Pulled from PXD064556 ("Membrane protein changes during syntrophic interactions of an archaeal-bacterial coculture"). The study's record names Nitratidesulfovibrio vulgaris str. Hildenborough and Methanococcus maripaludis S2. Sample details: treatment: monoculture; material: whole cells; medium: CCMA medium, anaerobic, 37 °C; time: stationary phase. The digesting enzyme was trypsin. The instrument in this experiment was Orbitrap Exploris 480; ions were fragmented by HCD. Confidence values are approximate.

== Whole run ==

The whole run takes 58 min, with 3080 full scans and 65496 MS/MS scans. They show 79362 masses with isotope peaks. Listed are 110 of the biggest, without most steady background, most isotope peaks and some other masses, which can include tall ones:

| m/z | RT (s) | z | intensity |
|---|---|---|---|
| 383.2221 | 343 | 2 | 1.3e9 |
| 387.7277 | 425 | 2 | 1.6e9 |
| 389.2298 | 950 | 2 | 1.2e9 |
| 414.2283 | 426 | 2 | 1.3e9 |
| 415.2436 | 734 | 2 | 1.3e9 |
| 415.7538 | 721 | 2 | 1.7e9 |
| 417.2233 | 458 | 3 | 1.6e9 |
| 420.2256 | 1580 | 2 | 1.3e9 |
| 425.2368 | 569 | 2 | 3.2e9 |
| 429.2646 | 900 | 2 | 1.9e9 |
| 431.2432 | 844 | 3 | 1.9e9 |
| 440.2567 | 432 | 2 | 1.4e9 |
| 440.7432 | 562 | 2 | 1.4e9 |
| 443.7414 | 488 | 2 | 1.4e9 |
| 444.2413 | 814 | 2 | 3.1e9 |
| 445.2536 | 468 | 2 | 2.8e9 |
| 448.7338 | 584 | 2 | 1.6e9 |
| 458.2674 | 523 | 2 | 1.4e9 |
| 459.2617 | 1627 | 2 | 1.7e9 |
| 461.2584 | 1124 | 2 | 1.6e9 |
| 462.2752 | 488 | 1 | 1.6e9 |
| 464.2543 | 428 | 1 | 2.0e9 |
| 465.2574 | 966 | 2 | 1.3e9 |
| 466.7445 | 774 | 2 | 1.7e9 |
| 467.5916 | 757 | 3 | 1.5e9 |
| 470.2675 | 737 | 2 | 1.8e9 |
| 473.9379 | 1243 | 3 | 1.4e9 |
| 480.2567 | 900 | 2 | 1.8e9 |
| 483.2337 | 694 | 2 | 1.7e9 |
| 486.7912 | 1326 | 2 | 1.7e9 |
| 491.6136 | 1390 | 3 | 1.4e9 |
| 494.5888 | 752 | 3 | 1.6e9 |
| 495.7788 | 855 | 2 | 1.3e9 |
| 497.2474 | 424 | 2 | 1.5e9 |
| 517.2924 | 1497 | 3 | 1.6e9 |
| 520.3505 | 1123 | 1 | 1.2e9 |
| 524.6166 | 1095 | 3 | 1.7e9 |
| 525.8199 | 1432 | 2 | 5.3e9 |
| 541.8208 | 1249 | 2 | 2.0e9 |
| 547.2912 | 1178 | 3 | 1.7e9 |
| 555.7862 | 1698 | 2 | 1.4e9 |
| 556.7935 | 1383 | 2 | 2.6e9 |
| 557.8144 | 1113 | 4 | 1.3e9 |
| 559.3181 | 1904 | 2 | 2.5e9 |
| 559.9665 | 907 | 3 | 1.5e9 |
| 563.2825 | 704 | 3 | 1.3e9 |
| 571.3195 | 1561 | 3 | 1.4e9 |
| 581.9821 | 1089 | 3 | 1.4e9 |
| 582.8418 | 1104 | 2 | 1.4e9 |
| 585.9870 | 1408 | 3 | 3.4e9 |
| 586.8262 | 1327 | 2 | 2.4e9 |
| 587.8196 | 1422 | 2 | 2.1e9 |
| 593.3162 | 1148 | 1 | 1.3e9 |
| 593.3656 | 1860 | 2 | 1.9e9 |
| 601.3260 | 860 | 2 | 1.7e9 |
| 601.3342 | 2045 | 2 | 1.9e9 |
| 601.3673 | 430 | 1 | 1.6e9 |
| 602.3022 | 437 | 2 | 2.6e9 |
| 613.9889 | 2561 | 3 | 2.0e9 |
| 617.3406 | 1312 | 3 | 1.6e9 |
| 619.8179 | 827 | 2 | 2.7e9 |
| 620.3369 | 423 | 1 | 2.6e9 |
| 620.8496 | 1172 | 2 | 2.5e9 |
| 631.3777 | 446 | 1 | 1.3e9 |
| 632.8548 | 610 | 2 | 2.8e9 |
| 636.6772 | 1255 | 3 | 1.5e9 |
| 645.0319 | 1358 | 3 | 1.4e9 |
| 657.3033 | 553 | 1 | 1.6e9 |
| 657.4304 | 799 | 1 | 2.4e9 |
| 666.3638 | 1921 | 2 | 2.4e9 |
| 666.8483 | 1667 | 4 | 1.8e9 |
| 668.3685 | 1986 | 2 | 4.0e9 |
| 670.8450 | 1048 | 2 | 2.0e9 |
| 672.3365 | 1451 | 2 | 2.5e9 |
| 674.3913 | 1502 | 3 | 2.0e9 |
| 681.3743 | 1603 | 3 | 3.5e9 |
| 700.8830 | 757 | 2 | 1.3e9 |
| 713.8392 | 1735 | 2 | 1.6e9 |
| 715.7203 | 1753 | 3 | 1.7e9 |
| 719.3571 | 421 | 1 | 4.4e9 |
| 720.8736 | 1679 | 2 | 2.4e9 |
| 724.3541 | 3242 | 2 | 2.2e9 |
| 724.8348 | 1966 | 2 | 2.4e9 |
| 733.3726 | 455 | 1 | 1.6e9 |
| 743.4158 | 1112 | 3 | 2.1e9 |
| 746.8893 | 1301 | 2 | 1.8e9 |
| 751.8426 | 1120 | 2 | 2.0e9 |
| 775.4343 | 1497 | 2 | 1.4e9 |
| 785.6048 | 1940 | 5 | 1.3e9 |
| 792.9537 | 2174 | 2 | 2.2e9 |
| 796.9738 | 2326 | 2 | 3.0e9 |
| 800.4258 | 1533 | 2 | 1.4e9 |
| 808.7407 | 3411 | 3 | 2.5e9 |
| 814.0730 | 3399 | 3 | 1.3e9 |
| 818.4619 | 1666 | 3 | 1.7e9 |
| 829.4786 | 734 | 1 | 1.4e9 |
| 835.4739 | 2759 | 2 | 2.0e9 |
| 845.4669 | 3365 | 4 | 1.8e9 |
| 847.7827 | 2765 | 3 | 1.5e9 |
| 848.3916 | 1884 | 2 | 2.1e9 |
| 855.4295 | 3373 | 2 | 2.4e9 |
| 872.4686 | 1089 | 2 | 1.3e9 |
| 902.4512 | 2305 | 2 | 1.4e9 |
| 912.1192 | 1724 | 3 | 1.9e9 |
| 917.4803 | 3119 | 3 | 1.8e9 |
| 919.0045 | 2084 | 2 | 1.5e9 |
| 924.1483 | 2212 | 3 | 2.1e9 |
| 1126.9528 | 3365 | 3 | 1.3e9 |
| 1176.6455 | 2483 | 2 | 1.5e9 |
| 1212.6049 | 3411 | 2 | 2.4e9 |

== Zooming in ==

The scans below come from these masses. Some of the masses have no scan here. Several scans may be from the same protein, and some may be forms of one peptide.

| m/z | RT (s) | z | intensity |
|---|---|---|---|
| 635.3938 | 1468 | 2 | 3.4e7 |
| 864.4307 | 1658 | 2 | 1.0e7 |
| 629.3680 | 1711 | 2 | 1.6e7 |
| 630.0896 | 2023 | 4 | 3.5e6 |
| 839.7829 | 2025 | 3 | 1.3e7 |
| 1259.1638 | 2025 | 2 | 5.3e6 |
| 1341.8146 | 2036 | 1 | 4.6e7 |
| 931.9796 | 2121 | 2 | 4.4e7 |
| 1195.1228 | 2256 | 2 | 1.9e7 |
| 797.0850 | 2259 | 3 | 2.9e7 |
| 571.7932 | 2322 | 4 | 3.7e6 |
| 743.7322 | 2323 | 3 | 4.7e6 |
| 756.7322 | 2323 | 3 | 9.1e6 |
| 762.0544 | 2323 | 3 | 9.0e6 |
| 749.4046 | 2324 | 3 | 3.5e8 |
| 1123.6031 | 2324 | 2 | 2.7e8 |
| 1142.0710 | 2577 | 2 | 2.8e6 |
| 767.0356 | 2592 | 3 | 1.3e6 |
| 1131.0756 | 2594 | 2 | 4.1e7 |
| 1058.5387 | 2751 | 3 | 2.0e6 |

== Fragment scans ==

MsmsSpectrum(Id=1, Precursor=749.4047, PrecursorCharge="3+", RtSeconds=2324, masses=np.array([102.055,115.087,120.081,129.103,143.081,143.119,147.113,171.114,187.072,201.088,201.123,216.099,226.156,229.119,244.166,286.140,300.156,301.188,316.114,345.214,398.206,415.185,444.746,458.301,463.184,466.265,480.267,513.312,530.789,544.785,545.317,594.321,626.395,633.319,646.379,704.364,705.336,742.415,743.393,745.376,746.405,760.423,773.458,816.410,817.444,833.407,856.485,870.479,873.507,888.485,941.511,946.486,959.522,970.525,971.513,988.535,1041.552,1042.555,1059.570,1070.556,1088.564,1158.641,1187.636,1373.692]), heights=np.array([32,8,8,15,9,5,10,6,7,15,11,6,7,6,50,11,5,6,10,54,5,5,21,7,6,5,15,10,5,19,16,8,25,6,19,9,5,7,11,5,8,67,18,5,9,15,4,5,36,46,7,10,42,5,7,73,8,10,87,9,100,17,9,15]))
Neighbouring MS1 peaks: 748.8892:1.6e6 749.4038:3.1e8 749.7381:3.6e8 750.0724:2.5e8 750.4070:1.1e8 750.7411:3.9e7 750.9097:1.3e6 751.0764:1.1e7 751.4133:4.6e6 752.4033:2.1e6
Peak identities:
  147.113 y1+
  244.166 y2+
  345.214 y3+
  458.301 y4+
  646.379 y6+
  760.423 y7+
  873.507 y8+
  988.535 y9+
  1059.570 y10+
  1158.641 y11+
  143.081 b2+
  626.395 b6+
  773.458 b7+
  888.485 b8+
  444.746 b8++
  959.522 b9+
  480.267 b9++
  1088.564 b10+
  544.785 b10++
  1187.636 b11+
  594.321 b11++
  1373.692 b13+
  129.103 y1-H2O+
  226.156 y2-H2O+
  742.415 y7-H2O+
  856.485 y8-NH3+
  970.525 y9-H2O+
  971.513 y9-NH3+
  1041.552 y10-H2O+
  870.479 b8-H2O+
  941.511 b9-H2O+
  1070.556 b10-H2O+
  115.087 a2+
  143.119 internal VA-CO
  171.114 internal VA
  187.072 internal DA
  201.088 internal AE
  201.123 internal SI
  216.099 internal NT
  229.119 internal EV
  286.140 internal VAD
  300.156 internal AEV
  316.114 internal DAE
  415.185 internal DAEV
  463.184 internal FDAE
  102.055 immonium E
  120.081 immonium F
  1042.555 y10-H2O+ isotope
Candidates, best first: {"AAIKELFDAEVADINTSITPK": "99%"}

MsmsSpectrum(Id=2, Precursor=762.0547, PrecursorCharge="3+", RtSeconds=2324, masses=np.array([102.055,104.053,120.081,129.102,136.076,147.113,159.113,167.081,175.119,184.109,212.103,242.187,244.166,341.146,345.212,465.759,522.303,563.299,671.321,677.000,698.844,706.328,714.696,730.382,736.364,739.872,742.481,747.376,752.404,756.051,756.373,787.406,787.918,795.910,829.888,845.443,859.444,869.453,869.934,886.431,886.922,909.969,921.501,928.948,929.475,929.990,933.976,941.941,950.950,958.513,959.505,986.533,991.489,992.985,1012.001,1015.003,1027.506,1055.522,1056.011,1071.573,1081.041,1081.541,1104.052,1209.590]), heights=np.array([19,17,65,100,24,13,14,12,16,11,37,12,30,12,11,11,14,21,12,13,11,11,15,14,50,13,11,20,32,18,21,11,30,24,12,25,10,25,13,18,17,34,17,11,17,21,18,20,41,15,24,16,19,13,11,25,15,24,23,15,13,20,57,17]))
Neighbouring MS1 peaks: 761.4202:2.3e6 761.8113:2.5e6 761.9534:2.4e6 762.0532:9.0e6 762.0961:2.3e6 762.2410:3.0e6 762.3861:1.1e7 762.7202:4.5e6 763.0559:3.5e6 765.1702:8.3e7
Compared with scan 1, the neutral mass is about 37.95 Da heavier. Shared peaks include scan 1's b9+, y1+, y2+ and y3+.
Peak identities:
  147.113 y1+
  244.166 y2+
  345.212 y3+
  698.844 y13++
  829.888 y15++
  886.431 y16++
  950.950 y17++
  1015.003 y18++
  677.000 y18+++
  714.696 y19+++
  959.505 b9+
  706.328 b13++
  129.102 y1-H2O+
  941.941 y17-H2O++
  1012.001 b19-H2O++
  756.051 precursor-H2O+++
  756.373 precursor-NH3+++
  102.055 immonium E
  120.081 immonium F
Candidates, best first: {"AAIKELFDAEVADINTSITPK plus a calcium ion in place of two protons (+37.947 Da), site not determined": "90%"}

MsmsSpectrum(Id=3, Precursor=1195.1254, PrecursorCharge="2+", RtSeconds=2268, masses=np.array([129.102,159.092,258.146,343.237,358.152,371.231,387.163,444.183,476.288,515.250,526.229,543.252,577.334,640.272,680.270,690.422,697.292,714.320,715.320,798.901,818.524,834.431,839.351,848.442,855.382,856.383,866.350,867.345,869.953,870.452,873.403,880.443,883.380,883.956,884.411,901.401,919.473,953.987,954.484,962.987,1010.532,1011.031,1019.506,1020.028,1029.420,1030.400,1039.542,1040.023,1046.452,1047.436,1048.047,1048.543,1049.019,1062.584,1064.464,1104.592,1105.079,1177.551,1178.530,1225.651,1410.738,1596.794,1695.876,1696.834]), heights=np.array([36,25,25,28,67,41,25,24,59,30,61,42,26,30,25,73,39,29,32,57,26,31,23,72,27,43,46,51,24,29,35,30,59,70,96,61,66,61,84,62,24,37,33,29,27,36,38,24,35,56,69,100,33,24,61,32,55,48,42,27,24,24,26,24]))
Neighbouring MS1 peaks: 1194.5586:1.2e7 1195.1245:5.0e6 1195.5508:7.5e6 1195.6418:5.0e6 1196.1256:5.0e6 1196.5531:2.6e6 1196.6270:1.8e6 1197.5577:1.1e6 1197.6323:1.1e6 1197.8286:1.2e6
Peak identities:
  476.288 b4+
  577.334 b5+
  690.422 b6+
  818.524 b7+
  1062.584 b9+
  1225.651 b10+
  1410.738 b12+
  1596.794 b14+
  798.901 b14++
  1695.876 b15+
  848.442 b15++
  883.956 b16++
  919.473 b17++
  962.987 b18++
  1048.047 b20++
  1104.592 b21++
  953.987 b18-H2O++
  954.484 b18-NH3++
  1010.532 b19-H2O++
  1011.031 b19-NH3++
  1039.542 b20-NH3++
  258.146 internal SLG
  343.237 internal TLK
  371.231 internal SLGI
  1048.543 b20++ isotope
Candidates, best first: {"KAYITLKDEYNAGEVAASLGIY": "99%"}

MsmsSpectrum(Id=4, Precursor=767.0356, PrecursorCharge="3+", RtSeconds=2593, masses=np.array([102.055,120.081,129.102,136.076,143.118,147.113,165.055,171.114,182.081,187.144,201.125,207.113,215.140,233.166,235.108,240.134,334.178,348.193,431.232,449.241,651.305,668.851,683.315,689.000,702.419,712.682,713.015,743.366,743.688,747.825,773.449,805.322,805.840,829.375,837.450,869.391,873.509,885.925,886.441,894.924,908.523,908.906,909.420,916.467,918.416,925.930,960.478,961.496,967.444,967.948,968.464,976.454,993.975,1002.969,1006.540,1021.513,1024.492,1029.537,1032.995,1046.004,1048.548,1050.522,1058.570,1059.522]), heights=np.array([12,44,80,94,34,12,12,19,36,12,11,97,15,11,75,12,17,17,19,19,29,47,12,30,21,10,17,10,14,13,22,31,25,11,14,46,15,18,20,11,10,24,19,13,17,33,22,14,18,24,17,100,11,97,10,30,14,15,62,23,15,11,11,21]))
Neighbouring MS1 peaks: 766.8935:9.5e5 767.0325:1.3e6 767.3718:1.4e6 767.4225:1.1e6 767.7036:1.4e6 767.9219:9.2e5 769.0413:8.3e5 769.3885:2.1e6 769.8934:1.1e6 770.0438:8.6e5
Peak identities:
  182.081 y1+
  869.391 y16++
  925.930 y17++
  976.454 y18++
  651.305 y18+++
  1032.995 y19++
  689.000 y19+++
  235.108 b2+
  348.193 b3+
  449.241 b4+
  1002.969 b19++
  334.178 y3-H2O+
  967.444 y18-H2O++
  967.948 y18-NH3++
  1024.492 y19-NH3++
  431.232 b4-H2O+
  908.906 b17-H2O++
  207.113 a2+
  143.118 internal VA-CO
  171.114 internal VA
  187.144 internal IT-CO
  201.125 internal SL
  215.140 internal IT
  102.055 immonium E
  136.076 immonium Y
Candidates, best first: {"AYITLKDEYNAGEVAASLGIY + a calcium ion in place of two protons (+37.947 Da) (site open)": "40%", "anything else": "60%"}

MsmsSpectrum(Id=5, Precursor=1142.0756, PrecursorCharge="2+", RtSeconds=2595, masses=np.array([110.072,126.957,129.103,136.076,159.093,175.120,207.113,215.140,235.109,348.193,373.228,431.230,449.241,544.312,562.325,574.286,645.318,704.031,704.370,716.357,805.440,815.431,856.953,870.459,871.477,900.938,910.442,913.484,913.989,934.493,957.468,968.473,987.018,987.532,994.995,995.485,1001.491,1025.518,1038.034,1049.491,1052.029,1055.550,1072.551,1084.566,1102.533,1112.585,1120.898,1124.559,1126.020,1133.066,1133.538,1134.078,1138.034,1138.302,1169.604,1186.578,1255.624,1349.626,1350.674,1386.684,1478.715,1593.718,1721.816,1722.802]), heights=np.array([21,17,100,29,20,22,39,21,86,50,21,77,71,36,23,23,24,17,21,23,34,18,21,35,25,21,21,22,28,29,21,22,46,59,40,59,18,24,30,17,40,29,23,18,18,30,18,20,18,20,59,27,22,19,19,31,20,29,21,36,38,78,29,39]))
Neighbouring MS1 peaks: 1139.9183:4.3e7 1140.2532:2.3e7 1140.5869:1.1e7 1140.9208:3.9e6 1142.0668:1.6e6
Peak identities: -
Candidates, best first: no reliable match

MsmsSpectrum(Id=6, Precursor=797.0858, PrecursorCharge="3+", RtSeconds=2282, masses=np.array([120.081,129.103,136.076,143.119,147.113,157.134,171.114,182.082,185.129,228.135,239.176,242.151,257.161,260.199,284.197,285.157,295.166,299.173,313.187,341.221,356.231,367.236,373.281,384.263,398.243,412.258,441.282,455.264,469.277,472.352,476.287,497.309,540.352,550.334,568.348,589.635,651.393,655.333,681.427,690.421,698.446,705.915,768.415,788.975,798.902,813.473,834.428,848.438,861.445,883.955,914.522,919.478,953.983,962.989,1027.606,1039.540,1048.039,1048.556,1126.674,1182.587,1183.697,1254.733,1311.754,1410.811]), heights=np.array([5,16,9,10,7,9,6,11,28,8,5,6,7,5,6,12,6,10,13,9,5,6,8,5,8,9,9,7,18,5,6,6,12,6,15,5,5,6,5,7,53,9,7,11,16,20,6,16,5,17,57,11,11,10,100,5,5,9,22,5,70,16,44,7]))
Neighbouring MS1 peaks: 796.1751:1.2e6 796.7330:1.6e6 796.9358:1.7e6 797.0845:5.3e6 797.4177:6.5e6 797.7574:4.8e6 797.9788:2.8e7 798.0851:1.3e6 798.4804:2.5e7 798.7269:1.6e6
The same neutral mass as scan 3, at another charge and at about the same time. The peaks in common include that scan's b4+, b6+, b14++, b15++, b16++, b17++, b18++ and b20++.
Peak identities:
  182.082 y1+
  295.166 y2+
  476.287 b4+
  690.421 b6+
  798.902 b14++
  848.438 b15++
  883.955 b16++
  919.478 b17++
  962.989 b18++
  1048.039 b20++
  953.983 b18-H2O++
  136.076 immonium Y
Candidates, best first: {"KAYITLKDEYNAGEVAASLGIY": "90%"}
Probable co-eluting peptide: LAVGAGVLTDPEVLIK (2+, m/z 797.98): y1+ 147.113, b2+ 185.129, y2+ 260.199, b3+ 284.197, b4+ 341.221, y3+ 373.281, b5+ 412.258, b6+ 469.277, y4+ 472.352, b7+ 568.348, y6+ 698.446, y7+ 813.473, y8+ 914.522, y9+ 1027.606, y10+ 1126.674, y11+ 1183.697, y12+ 1254.733, y13+ 1311.754

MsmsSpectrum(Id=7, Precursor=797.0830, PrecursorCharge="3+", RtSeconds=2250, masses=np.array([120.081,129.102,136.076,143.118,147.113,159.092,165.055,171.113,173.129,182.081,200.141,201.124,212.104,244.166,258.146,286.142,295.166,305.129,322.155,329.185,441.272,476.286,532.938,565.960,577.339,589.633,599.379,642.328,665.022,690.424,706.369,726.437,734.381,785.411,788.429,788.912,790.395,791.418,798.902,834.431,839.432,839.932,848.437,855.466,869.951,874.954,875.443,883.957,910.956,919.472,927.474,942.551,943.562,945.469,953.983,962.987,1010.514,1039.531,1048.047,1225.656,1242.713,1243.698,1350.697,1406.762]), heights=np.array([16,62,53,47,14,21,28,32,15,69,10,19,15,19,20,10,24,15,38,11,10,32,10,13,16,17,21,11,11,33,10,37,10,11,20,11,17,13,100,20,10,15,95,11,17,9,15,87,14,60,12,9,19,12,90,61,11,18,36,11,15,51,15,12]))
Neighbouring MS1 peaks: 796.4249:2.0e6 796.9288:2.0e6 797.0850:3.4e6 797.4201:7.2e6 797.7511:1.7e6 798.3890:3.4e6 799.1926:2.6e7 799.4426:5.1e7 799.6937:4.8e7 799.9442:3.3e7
Same precursor as scan 6. Recurring here: scan 6's b14++, b15++, b16++, b17++, b18++, b20++, y1+ and y2+.
Peak identities:
  182.081 y1+
  295.166 y2+
  200.141 b2+
  476.286 b4+
  577.339 b5+
  690.424 b6+
  1225.656 b10+
  734.381 b13++
  798.902 b14++
  848.437 b15++
  883.957 b16++
  919.472 b17++
  962.987 b18++
  1048.047 b20++
  790.395 b14-NH3++
  839.432 b15-H2O++
  839.932 b15-NH3++
  874.954 b16-H2O++
  875.443 b16-NH3++
  910.956 b17-NH3++
  953.983 b18-H2O++
  1010.514 b19-H2O++
  1039.531 b20-NH3++
  791.418 precursor-NH3+++
  143.118 internal VA-CO
  171.113 internal VA
  173.129 internal SL-CO
  201.124 internal SL
  258.146 internal SLG
  286.142 internal GEV
  329.185 internal VAAS
  136.076 immonium Y
Candidates, best first: {"KAYITLKDEYNAGEVAASLGIY": "99%"}

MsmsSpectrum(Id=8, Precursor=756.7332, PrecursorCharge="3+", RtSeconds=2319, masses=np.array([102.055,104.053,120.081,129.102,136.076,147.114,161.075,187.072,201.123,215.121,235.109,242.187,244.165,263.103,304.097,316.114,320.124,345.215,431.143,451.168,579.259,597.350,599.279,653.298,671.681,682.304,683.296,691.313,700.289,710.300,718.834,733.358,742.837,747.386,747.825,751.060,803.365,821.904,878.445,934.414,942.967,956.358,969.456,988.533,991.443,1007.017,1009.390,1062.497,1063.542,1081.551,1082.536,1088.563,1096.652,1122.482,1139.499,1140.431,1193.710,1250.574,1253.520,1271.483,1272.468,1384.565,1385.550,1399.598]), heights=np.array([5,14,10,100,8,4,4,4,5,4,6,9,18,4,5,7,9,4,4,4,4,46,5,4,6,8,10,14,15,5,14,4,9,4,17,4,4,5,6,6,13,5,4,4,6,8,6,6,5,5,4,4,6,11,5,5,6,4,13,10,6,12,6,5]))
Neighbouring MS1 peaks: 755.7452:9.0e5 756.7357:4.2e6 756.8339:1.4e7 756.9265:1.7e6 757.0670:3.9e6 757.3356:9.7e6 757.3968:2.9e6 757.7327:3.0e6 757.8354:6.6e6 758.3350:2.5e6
Peak identities: -
Candidates, best first: none found

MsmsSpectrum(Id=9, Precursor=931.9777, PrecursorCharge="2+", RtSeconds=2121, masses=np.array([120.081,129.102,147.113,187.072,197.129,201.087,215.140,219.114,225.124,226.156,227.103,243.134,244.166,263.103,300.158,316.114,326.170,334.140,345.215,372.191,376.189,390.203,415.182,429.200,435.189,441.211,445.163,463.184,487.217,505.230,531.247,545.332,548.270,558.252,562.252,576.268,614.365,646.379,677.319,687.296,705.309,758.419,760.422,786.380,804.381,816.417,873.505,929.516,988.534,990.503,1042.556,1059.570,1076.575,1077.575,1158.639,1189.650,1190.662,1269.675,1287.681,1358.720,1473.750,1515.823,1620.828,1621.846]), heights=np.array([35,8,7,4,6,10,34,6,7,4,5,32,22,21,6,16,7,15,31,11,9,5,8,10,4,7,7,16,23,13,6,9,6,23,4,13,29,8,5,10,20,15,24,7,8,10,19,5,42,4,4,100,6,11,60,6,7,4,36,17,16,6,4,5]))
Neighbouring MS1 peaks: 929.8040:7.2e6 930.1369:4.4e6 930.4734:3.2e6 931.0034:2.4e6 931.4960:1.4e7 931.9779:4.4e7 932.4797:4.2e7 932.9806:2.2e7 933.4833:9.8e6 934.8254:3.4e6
Relative to scan 1, the neutral mass is about 383.25 Da lighter. Recurring here: scan 1's y2+, y3+, y6+, y7+, y8+, y9+, y10+ and y11+. Moved by the same mass: scan 1's b7+ to 390.203 (b3+ here), b8+ to 505.230 (b4+ here), b9+ to 576.268 (b5+ here), b10+ to 705.309 (b6+ here), b11+ to 804.381 (b7+ here).
Peak identities:
  147.113 y1+
  244.166 y2+
  345.215 y3+
  545.332 y5+
  646.379 y6+
  760.422 y7+
  873.505 y8+
  988.534 y9+
  1059.570 y10+
  1158.639 y11+
  1287.681 y12+
  1358.720 y13+
  1473.750 y14+
  1620.828 y15+
  243.134 b2+
  390.203 b3+
  505.230 b4+
  576.268 b5+
  705.309 b6+
  804.381 b7+
  129.102 y1-H2O+
  226.156 y2-H2O+
  1269.675 y12-H2O+
  225.124 b2-H2O+
  372.191 b3-H2O+
  487.217 b4-H2O+
  558.252 b5-H2O+
  687.296 b6-H2O+
  215.140 a2+
  548.270 a5+
  677.319 a6+
  187.072 internal DA
  201.087 internal AE
  263.103 internal FD
  300.158 internal AEV
  316.114 internal DAE
  334.140 internal FDA
  376.189 internal LFD
  415.182 internal DAEV
  463.184 internal FDAE
  120.081 immonium F
Candidates, best first: {"ELFDAEVADINTSITPK": "99%"}

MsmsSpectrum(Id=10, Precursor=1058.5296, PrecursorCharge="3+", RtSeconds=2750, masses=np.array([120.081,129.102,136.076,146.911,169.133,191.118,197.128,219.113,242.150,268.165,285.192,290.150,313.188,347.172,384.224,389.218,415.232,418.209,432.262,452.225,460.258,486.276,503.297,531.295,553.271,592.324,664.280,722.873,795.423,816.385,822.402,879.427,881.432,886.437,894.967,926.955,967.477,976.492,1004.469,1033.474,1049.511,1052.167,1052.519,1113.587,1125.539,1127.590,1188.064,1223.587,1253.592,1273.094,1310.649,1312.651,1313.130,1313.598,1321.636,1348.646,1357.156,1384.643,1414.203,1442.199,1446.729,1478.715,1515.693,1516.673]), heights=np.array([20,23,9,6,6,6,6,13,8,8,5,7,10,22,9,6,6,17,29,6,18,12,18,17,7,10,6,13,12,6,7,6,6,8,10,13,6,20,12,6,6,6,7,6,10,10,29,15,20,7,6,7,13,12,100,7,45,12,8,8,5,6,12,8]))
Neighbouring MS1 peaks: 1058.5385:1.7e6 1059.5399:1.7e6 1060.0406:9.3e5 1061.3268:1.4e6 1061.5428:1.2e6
Peak identities: -
Candidates, best first: not identified

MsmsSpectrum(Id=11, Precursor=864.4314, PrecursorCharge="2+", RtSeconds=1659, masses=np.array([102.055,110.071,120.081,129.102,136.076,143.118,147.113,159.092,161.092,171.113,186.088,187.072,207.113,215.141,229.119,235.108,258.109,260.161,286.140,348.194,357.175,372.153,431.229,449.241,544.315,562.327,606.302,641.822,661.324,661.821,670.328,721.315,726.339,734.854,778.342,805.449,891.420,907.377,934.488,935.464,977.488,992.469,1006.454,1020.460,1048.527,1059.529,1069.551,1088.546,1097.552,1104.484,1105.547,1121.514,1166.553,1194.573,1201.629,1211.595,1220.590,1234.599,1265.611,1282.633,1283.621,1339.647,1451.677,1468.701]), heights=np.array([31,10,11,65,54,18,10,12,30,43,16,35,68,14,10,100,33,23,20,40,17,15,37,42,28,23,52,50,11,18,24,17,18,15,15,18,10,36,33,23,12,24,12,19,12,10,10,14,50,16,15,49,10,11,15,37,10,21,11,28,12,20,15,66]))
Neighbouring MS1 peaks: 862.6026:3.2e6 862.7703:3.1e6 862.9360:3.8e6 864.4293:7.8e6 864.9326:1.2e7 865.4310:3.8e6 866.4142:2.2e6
Peak identities:
  161.092 y2+
  260.161 y3+
  235.108 b2+
  348.194 b3+
  449.241 b4+
  562.327 b5+
  805.449 b7+
  934.488 b8+
  1097.552 b9+
  1211.595 b10+
  606.302 b10++
  1282.633 b11+
  641.822 b11++
  1339.647 b12+
  670.328 b12++
  1468.701 b13+
  734.854 b13++
  431.229 b4-H2O+
  544.315 b5-H2O+
  1194.573 b10-NH3+
  1265.611 b11-NH3+
  661.324 b12-H2O++
  661.821 b12-NH3++
  1451.677 b13-NH3+
  726.339 b13-NH3++
  207.113 a2+
  143.118 internal VA-CO
  171.113 internal VA
  186.088 internal NA
  187.072 internal GE
  215.141 internal IT
  229.119 internal EV
  258.109 internal AGE
  286.140 internal GEV
  357.175 internal AGEV
  372.153 internal NAGE
  102.055 immonium E
  136.076 immonium Y
Candidates, best first: {"AYITLKDEYNAGEVAA": "99%"}

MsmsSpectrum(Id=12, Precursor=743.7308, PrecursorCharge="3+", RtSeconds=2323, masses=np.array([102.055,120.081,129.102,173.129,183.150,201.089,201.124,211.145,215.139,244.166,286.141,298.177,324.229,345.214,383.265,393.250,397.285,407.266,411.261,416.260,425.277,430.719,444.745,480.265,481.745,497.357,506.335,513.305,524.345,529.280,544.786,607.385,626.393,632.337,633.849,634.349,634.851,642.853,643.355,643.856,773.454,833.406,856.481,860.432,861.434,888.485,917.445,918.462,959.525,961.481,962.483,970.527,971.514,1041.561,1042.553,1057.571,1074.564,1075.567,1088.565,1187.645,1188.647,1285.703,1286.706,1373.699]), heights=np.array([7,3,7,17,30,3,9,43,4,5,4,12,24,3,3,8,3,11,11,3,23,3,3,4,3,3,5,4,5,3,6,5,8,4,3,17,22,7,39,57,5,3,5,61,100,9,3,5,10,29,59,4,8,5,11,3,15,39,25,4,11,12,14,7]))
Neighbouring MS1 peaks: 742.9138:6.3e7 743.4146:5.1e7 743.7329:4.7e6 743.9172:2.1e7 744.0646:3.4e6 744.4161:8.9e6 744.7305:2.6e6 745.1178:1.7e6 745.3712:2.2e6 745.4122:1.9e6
Peak identities:
  244.166 y2+
  345.214 y3+
  856.481 y8+
  971.514 y9+
  1042.553 y10+
  513.305 b5+
  626.393 b6+
  773.454 b7+
  888.485 b8+
  444.745 b8++
  959.525 b9+
  480.265 b9++
  1088.565 b10+
  544.786 b10++
  1187.645 b11+
  1373.699 b13+
  129.102 y1-H2O+
  102.055 immonium E
  120.081 immonium F
Candidates, best first: {"AAIKELFDAEVADIN[-17.0265]TSITPK": "35%", "anything else": "65%"}

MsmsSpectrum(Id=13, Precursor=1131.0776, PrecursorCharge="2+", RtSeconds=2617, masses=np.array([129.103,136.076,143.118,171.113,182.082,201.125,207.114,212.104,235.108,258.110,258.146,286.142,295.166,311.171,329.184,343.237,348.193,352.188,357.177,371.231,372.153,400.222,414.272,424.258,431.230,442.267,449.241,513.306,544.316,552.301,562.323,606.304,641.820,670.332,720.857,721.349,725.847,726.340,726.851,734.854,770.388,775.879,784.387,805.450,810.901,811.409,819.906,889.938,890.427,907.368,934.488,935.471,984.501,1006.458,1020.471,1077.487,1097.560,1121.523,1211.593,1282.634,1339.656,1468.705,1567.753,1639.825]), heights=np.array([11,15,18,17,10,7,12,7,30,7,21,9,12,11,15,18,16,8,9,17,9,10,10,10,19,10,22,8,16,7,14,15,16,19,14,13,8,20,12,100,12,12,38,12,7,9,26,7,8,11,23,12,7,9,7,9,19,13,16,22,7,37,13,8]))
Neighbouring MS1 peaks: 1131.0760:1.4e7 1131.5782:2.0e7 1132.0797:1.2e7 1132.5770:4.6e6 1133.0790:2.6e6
Against scan 7, the neutral mass is about 128.09 Da lighter. Recurring here: that scan's y1+ and y2+. Moved by the same mass, divided by the ion's charge: that scan's b4+ to 348.193 (b3+ here), b5+ to 449.241 (b4+ here), b6+ to 562.323 (b5+ here), b10+ to 1097.560 (b9+ here), b13++ to 670.332 (b12++ here).
Peak identities:
  182.082 y1+
  295.166 y2+
  352.188 y3+
  552.301 y5+
  235.108 b2+
  348.193 b3+
  449.241 b4+
  562.323 b5+
  805.450 b7+
  934.488 b8+
  1097.560 b9+
  1211.593 b10+
  606.304 b10++
  1282.634 b11+
  641.820 b11++
  1339.656 b12+
  670.332 b12++
  1468.705 b13+
  734.854 b13++
  1567.753 b14+
  784.387 b14++
  819.906 b15++
  431.230 b4-H2O+
  544.316 b5-H2O+
  725.847 b13-H2O++
  726.340 b13-NH3++
  775.879 b14-NH3++
  810.901 b15-H2O++
  889.938 b17-H2O++
  890.427 b17-NH3++
  207.114 a2+
  143.118 internal VA-CO
  171.113 internal VA
  201.125 internal SL
  258.110 internal AGE
  258.146 internal SLG
  286.142 internal GEV
  329.184 internal VAAS
  343.237 internal TLK
  357.177 internal AGEV
  371.231 internal SLGI
  372.153 internal NAGE
  136.076 immonium Y
  811.409 b15-H2O++ isotope
Candidates, best first: {"AYITLKDEYNAGEVAASLGIY": "99%"}

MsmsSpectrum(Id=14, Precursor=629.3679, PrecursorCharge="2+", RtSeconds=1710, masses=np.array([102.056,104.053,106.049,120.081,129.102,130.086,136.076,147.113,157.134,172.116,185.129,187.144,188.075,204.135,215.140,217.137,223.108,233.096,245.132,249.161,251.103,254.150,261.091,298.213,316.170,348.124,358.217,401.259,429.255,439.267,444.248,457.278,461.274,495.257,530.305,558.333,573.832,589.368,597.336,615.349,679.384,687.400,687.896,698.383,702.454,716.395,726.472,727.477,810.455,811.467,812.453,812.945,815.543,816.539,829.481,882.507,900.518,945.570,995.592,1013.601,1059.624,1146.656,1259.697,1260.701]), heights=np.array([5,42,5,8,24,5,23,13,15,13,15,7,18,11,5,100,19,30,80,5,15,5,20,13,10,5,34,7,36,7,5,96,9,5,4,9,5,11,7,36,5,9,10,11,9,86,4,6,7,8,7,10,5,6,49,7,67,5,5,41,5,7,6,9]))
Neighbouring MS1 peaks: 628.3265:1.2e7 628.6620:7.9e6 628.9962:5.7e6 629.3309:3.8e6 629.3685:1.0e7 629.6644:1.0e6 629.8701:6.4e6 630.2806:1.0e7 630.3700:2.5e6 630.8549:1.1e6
Peak identities:
  147.113 y1+
  204.135 y2+
  457.278 y5+
  615.349 y7+
  716.395 y8+
  829.481 y9+
  900.518 y10+
  1013.601 y11+
  245.132 b2+
  358.217 b3+
  429.255 b4+
  129.102 y1-H2O+
  130.086 y1-NH3+
  597.336 y7-H2O+
  698.383 y8-H2O+
  811.467 y9-H2O+
  812.453 y9-NH3+
  882.507 y10-H2O+
  995.592 y11-H2O+
  217.137 a2+
  401.259 a4+
  157.134 internal IA-CO
  185.129 internal IA
  187.144 internal IT-CO
  215.140 internal IT
  254.150 internal PGV
  298.213 internal IIA
  104.053 immonium M
Candidates, best first: {"MIIAITGTPGVGK": "99%"}
Probable co-eluting peptide: MESYLNSNEIIKNSLK (3+, m/z 628.33): b2+ 261.091, b3+ 348.124, y4+ 461.274, y5+ 589.368, y6+ 702.454, y7+ 815.543, y11+ 1259.697

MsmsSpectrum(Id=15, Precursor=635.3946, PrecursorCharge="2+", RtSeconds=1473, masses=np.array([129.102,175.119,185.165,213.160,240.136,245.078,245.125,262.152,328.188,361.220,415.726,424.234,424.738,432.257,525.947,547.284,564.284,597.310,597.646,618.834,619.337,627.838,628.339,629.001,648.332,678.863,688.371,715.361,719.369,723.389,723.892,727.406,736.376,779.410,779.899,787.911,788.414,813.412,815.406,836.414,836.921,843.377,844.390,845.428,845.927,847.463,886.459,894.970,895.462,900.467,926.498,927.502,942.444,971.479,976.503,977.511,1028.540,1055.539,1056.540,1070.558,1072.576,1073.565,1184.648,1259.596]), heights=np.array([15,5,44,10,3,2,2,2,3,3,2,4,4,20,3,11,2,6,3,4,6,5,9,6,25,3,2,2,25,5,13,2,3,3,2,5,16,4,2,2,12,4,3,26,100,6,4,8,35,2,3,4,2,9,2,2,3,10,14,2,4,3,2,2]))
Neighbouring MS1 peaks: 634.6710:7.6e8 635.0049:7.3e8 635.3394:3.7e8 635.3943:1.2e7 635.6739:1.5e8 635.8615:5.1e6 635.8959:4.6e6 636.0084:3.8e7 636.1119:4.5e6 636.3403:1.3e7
Peak identities: -
Candidates, best first: unidentified
Seems to contain ions of: LVDEARELEKATDAVSR (3+, m/z 634.67): y1+ 175.119, b2+ 213.160, y2+ 262.152, b3+ 328.188, y3+ 361.220, y4+ 432.257, y5+ 547.284, y6+ 648.332, y7+ 719.369, b7+ 813.412, y8+ 847.463, b8+ 926.498, y9+ 976.503, b9+ 1055.539

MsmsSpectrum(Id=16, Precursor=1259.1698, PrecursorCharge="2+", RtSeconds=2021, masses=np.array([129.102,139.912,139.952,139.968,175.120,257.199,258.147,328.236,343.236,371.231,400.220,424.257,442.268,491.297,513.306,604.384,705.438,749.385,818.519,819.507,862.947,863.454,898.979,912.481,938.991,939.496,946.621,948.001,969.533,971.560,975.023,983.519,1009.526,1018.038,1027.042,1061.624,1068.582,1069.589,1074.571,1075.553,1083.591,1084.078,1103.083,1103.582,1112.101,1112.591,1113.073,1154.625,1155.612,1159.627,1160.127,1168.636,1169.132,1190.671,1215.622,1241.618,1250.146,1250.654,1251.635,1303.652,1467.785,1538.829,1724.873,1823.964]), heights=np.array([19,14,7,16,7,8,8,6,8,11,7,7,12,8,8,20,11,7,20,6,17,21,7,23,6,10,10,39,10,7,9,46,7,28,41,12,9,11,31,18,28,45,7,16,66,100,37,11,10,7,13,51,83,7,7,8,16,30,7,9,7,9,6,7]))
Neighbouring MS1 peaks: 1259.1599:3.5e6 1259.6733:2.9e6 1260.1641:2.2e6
Relative to scan 3, this peptide measures about 128.09 Da heavier. Moved by the same mass: that scan's b4+ to 604.384 (b5+ here), b5+ to 705.438 (b6+ here), b6+ to 818.519 (b7+ here), b7+ to 946.621 (b8+ here), b9+ to 1190.671 (b10+ here).
Peak identities:
  257.199 b2+
  328.236 b3+
  491.297 b4+
  604.384 b5+
  705.438 b6+
  818.519 b7+
  946.621 b8+
  1061.624 b9+
  1190.671 b10+
  1467.785 b12+
  1538.829 b13+
  1724.873 b15+
  862.947 b15++
  1823.964 b16+
  912.481 b16++
  948.001 b17++
  983.519 b18++
  1027.042 b19++
  1083.591 b20++
  1112.101 b21++
  1168.636 b22++
  938.991 b17-H2O++
  939.496 b17-NH3++
  975.023 b18-NH3++
  1018.038 b19-H2O++
  1074.571 b20-H2O++
  1103.083 b21-H2O++
  1103.582 b21-NH3++
  1159.627 b22-H2O++
  1160.127 b22-NH3++
  1250.146 precursor-H2O++
  1250.654 precursor-NH3++
  258.147 internal SLG
  343.236 internal TLK
  371.231 internal SLGI
  863.454 b15++ isotope
  1169.132 b22++ isotope
Candidates, best first: {"KKAYITLKDEYNAGEVAASLGIY": "99%"}

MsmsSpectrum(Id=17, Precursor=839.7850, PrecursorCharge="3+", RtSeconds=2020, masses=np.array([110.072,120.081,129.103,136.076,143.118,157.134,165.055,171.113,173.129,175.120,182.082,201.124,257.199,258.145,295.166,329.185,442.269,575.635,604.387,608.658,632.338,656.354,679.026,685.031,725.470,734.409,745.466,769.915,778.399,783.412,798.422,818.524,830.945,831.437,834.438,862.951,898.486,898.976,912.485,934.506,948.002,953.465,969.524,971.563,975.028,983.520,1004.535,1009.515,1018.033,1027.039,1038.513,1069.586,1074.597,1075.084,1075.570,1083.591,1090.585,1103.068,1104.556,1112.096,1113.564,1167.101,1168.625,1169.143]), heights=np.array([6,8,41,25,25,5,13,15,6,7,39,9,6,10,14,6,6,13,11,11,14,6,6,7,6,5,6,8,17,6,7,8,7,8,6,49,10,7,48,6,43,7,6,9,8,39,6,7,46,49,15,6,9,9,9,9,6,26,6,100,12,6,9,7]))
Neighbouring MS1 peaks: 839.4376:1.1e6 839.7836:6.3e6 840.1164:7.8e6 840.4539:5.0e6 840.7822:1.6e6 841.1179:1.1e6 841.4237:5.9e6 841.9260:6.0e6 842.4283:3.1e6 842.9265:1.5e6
Same neutral mass as scan 16, in a different charge state and at about the same time. Shared peaks include scan 16's b15++, b16++, b17++, b18++, b19++, b20++, b21++ and b22++.
Peak identities:
  182.082 y1+
  295.166 y2+
  257.199 b2+
  129.103 b2++
  604.387 b5+
  818.524 b7+
  734.409 b12++
  769.915 b13++
  798.422 b14++
  862.951 b15++
  912.485 b16++
  948.002 b17++
  983.520 b18++
  1027.039 b19++
  1083.591 b20++
  1112.096 b21++
  1168.625 b22++
  1018.033 b19-H2O++
  1103.068 b21-H2O++
  143.118 internal VA-CO
  171.113 internal VA
  173.129 internal SL-CO
  201.124 internal SL
  258.145 internal SLG
  329.185 internal VAAS
  136.076 immonium Y
Candidates, best first: {"KKAYITLKDEYNAGEVAASLGIY": "99%"}

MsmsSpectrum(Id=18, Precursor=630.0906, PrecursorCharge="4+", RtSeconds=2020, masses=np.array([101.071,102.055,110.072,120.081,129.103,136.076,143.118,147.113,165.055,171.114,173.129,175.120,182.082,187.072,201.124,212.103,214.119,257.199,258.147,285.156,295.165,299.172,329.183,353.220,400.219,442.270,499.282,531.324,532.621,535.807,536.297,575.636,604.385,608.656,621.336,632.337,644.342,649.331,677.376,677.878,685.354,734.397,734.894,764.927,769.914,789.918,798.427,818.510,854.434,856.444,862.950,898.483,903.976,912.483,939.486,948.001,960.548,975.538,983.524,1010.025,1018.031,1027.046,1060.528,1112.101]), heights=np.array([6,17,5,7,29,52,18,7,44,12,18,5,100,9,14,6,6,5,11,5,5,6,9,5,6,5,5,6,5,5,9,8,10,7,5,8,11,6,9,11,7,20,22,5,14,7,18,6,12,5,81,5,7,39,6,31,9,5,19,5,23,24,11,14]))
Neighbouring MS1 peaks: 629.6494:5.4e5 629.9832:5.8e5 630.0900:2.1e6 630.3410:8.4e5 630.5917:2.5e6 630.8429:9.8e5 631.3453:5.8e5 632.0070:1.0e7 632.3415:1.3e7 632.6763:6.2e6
Same neutral mass as scan 17, in a different charge state and at about the same time. Shared peaks include that scan's b15++, b16++, b17++, b18++, b19++, b21++, y1+ and y2+.
Peak identities:
  182.082 y1+
  295.165 y2+
  257.199 b2+
  129.103 b2++
  604.385 b5+
  353.220 b6++
  818.510 b7+
  531.324 b9++
  677.376 b11++
  734.397 b12++
  769.914 b13++
  798.427 b14++
  532.621 b14+++
  862.950 b15++
  575.636 b15+++
  912.483 b16++
  608.656 b16+++
  948.001 b17++
  632.337 b17+++
  983.524 b18++
  1027.046 b19++
  1112.101 b21++
  789.918 b14-NH3++
  854.434 b15-NH3++
  903.976 b16-NH3++
  939.486 b17-NH3++
  1018.031 b19-H2O++
  143.118 internal VA-CO
  171.114 internal VA
  173.129 internal SL-CO
  187.072 internal GE
  201.124 internal SL
  258.147 internal SLG
  329.183 internal VAAS
  102.055 immonium E
  136.076 immonium Y
  677.878 b11++ isotope
  734.894 b12++ isotope
Candidates, best first: {"KKAYITLKDEYNAGEVAASLGIY": "99%"}

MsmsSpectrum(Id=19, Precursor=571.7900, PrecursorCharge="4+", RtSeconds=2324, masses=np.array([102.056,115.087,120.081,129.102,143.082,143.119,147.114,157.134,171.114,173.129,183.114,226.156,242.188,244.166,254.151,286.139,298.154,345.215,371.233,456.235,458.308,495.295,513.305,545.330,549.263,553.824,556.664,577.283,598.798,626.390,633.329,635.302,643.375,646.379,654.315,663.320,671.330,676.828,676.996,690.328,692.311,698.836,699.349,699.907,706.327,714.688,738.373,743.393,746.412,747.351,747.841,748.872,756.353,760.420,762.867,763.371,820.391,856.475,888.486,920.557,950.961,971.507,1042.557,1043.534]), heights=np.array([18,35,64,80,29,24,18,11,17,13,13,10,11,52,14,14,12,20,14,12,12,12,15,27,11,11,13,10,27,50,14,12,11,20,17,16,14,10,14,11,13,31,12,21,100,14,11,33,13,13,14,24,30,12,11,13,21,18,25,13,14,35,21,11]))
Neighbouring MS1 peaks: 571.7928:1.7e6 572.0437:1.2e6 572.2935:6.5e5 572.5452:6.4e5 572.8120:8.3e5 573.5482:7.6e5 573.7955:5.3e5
Same neutral mass as scan 2, at another charge and at about the same time. A modification may sit on another residue here, which would move the fragments between the two sites. Shared peaks include scan 2's b13++, y1+, y2+, y3+, y13++, y18+++ and y19+++.
Peak identities:
  147.114 y1+
  244.166 y2+
  345.215 y3+
  545.330 y5+
  646.379 y6+
  760.420 y7+
  549.263 y10++
  598.798 y11++
  663.320 y12++
  698.836 y13++
  756.353 y14++
  676.996 y18+++
  714.688 y19+++
  738.373 y20+++
  143.082 b2+
  513.305 b5+
  626.390 b6+
  888.486 b8+
  706.327 b13++
  762.867 b14++
  129.102 y1-H2O+
  226.156 y2-H2O+
  743.393 y7-NH3+
  856.475 y8-NH3+
  654.315 y12-H2O++
  690.328 y13-NH3++
  747.351 y14-H2O++
  747.841 y14-NH3++
  495.295 b5-H2O+
  115.087 a2+
  143.119 internal VA-CO
  171.114 internal VA
  242.188 internal IK
  371.233 internal IKE
  102.056 immonium E
  120.081 immonium F
  763.371 b14++ isotope
Candidates, best first: {"AAIKELFDAEVADINTSITPK with a calcium ion in place of two protons (+37.947 Da); the site is not settled": "90%"}

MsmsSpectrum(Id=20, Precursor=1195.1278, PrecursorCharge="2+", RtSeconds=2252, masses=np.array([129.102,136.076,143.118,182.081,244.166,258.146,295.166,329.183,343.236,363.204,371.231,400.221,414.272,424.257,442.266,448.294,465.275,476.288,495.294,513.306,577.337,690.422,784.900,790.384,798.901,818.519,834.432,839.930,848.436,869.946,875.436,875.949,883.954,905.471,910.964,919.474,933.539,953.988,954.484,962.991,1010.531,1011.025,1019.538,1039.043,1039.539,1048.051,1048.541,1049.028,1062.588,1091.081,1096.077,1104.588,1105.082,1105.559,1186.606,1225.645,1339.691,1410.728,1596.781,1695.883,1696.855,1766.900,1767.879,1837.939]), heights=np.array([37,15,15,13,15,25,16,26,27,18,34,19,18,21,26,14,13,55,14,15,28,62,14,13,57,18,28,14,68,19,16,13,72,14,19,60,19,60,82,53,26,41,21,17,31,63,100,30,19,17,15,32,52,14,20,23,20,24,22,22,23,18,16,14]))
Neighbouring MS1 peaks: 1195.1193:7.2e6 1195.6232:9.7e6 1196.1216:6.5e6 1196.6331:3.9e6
Same precursor as scan 3 and at about the same time. Shared peaks include scan 3's b14+, b14++, b15++, b16++, b17++, b18++, b20++ and b21++.
Peak identities:
  182.081 y1+
  295.166 y2+
  465.275 y4+
  363.204 b3+
  476.288 b4+
  577.337 b5+
  690.422 b6+
  818.519 b7+
  933.539 b8+
  1062.588 b9+
  1225.645 b10+
  1339.691 b11+
  1410.728 b12+
  1596.781 b14+
  798.901 b14++
  848.436 b15++
  1766.900 b16+
  883.954 b16++
  1837.939 b17+
  919.474 b17++
  962.991 b18++
  1019.538 b19++
  1048.051 b20++
  1104.588 b21++
  790.384 b14-NH3++
  839.930 b15-NH3++
  875.436 b16-NH3++
  910.964 b17-NH3++
  953.988 b18-H2O++
  954.484 b18-NH3++
  1010.531 b19-H2O++
  1011.025 b19-NH3++
  1039.043 b20-H2O++
  1039.539 b20-NH3++
  1096.077 b21-NH3++
  448.294 a4+
  1186.606 precursor-NH3++
  258.146 internal SLG
  329.183 internal VAAS
  343.236 internal TLK
  371.231 internal SLGI
  136.076 immonium Y
  1105.082 b21++ isotope
Candidates, best first: {"KAYITLKDEYNAGEVAASLGIY": "99%"}

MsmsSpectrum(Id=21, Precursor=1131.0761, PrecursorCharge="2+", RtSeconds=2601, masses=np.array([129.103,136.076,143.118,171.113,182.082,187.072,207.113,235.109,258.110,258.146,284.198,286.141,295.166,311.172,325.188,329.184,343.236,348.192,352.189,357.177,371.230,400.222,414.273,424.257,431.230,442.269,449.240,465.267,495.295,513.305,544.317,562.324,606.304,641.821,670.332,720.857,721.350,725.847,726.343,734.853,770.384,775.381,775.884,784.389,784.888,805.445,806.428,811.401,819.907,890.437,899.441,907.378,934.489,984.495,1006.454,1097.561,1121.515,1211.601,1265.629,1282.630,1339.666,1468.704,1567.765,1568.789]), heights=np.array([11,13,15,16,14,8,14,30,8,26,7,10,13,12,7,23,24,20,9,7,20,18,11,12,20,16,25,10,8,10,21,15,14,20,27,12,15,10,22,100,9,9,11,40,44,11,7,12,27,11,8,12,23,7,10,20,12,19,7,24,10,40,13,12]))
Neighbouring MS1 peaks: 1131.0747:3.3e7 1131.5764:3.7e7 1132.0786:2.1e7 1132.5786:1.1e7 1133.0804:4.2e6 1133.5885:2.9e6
Same precursor as scan 13 and at about the same time. The peaks in common include scan 13's b13+, b13++, b14+, b14++, b15++, y1+, y2+ and y3+.
Peak identities:
  182.082 y1+
  295.166 y2+
  352.189 y3+
  465.267 y4+
  235.109 b2+
  348.192 b3+
  449.240 b4+
  562.324 b5+
  805.445 b7+
  934.489 b8+
  1097.561 b9+
  1211.601 b10+
  606.304 b10++
  1282.630 b11+
  641.821 b11++
  1339.666 b12+
  670.332 b12++
  1468.704 b13+
  734.853 b13++
  1567.765 b14+
  784.389 b14++
  819.907 b15++
  431.230 b4-H2O+
  544.317 b5-H2O+
  725.847 b13-H2O++
  726.343 b13-NH3++
  775.381 b14-H2O++
  775.884 b14-NH3++
  811.401 b15-NH3++
  890.437 b17-NH3++
  207.113 a2+
  143.118 internal VA-CO
  171.113 internal VA
  187.072 internal GE
  258.110 internal AGE
  258.146 internal SLG
  284.198 internal LGI
  286.141 internal GEV
  329.184 internal VAAS
  343.236 internal TLK
  357.177 internal AGEV
  371.230 internal SLGI
  136.076 immonium Y
  784.888 b14++ isotope
Candidates, best first: {"AYITLKDEYNAGEVAASLGIY": "99%"}

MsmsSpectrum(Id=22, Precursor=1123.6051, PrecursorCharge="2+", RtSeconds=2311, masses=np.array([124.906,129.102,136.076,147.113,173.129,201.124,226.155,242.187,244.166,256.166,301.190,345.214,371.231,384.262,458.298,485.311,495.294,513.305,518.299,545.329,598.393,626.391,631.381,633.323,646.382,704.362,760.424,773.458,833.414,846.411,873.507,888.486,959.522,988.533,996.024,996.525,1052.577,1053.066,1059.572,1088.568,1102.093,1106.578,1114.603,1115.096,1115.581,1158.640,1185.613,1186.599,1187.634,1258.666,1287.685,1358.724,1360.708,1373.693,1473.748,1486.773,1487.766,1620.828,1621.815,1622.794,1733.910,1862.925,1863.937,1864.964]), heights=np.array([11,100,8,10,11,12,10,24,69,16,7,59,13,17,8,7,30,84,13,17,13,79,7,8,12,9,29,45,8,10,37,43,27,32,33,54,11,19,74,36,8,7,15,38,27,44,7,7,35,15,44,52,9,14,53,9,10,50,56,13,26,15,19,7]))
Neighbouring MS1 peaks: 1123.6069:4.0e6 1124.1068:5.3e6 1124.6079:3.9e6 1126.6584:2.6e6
The same neutral mass as scan 1, at another charge and at about the same time. Recurring here: that scan's y3+, y4+, y6+, y7+, y8+, y9+, y10+ and y11+.
Peak identities:
  147.113 y1+
  244.166 y2+
  345.214 y3+
  458.298 y4+
  545.329 y5+
  646.382 y6+
  760.424 y7+
  873.507 y8+
  988.533 y9+
  1059.572 y10+
  1158.640 y11+
  1287.685 y12+
  1358.724 y13+
  1473.748 y14+
  1620.828 y15+
  1733.910 y16+
  996.024 y18++
  256.166 b3+
  384.262 b4+
  513.305 b5+
  626.391 b6+
  773.458 b7+
  888.486 b8+
  959.522 b9+
  1088.568 b10+
  1187.634 b11+
  1258.666 b12+
  1373.693 b13+
  1486.773 b14+
  129.102 y1-H2O+
  226.155 y2-H2O+
  495.294 b5-H2O+
  485.311 a5+
  598.393 a6+
  1114.603 precursor-H2O++
  1115.096 precursor-NH3++
  173.129 internal SI-CO
  201.124 internal SI
  242.187 internal IK
  371.231 internal IKE
  518.299 internal KELF
  996.525 y18++ isotope
  1487.766 b14+ isotope
Candidates, best first: {"AAIKELFDAEVADINTSITPK": "99%"}

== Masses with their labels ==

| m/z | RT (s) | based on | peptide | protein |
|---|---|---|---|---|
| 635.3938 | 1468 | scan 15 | unknown | - |
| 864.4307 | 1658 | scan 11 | AYITLKDEYNAGEVAA | rpl23 |
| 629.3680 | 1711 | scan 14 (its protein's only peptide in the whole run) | MIIAITGTPGVGK | MmarC7_0782 (rests on one peptide) |
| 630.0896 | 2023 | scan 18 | KKAYITLKDEYNAGEVAASLGIY | rpl23 |
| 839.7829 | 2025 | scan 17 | KKAYITLKDEYNAGEVAASLGIY | rpl23 |
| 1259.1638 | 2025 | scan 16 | KKAYITLKDEYNAGEVAASLGIY | rpl23 |
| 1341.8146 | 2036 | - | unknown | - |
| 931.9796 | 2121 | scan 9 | ELFDAEVADINTSITPK | rpl23 |
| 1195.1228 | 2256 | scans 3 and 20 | KAYITLKDEYNAGEVAASLGIY | rpl23 |
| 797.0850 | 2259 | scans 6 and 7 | KAYITLKDEYNAGEVAASLGIY | rpl23 |
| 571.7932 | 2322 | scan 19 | AAIKELFDAEVADINTSITPK with a calcium ion in place of two protons (+37.947 Da) (unlocalised) | rpl23 |
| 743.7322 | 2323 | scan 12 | AAIKELFDAEVADIN[-17.0265]TSITPK (only a guess) | rpl23, if the peptide is right |
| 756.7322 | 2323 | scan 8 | unknown | - |
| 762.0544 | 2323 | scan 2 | AAIKELFDAEVADINTSITPK + a calcium ion in place of two protons (+37.947 Da) (site open) | rpl23 |
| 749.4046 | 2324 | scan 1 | AAIKELFDAEVADINTSITPK | rpl23 |
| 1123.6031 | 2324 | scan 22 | AAIKELFDAEVADINTSITPK | rpl23 |
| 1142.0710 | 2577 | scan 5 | unknown | - |
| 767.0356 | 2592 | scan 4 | AYITLKDEYNAGEVAASLGIY and a calcium ion in place of two protons (+37.947 Da), position not fixed by the fragments (only a guess) | rpl23, if the peptide is right |
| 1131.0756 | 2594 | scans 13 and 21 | AYITLKDEYNAGEVAASLGIY | rpl23 |
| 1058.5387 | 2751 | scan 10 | unknown | - |

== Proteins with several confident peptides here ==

- Scans 1, 2, 3, 6, 7, 9, 11, 13, 16, 17, 18, 19, 20, 21 and 22: 6 peptides of Large ribosomal subunit protein uL23 (rpl23, Q6LX09). These scans cover residues 41-61 and 64-86 of its 86 residues. Scans 4 and 12 may belong here too.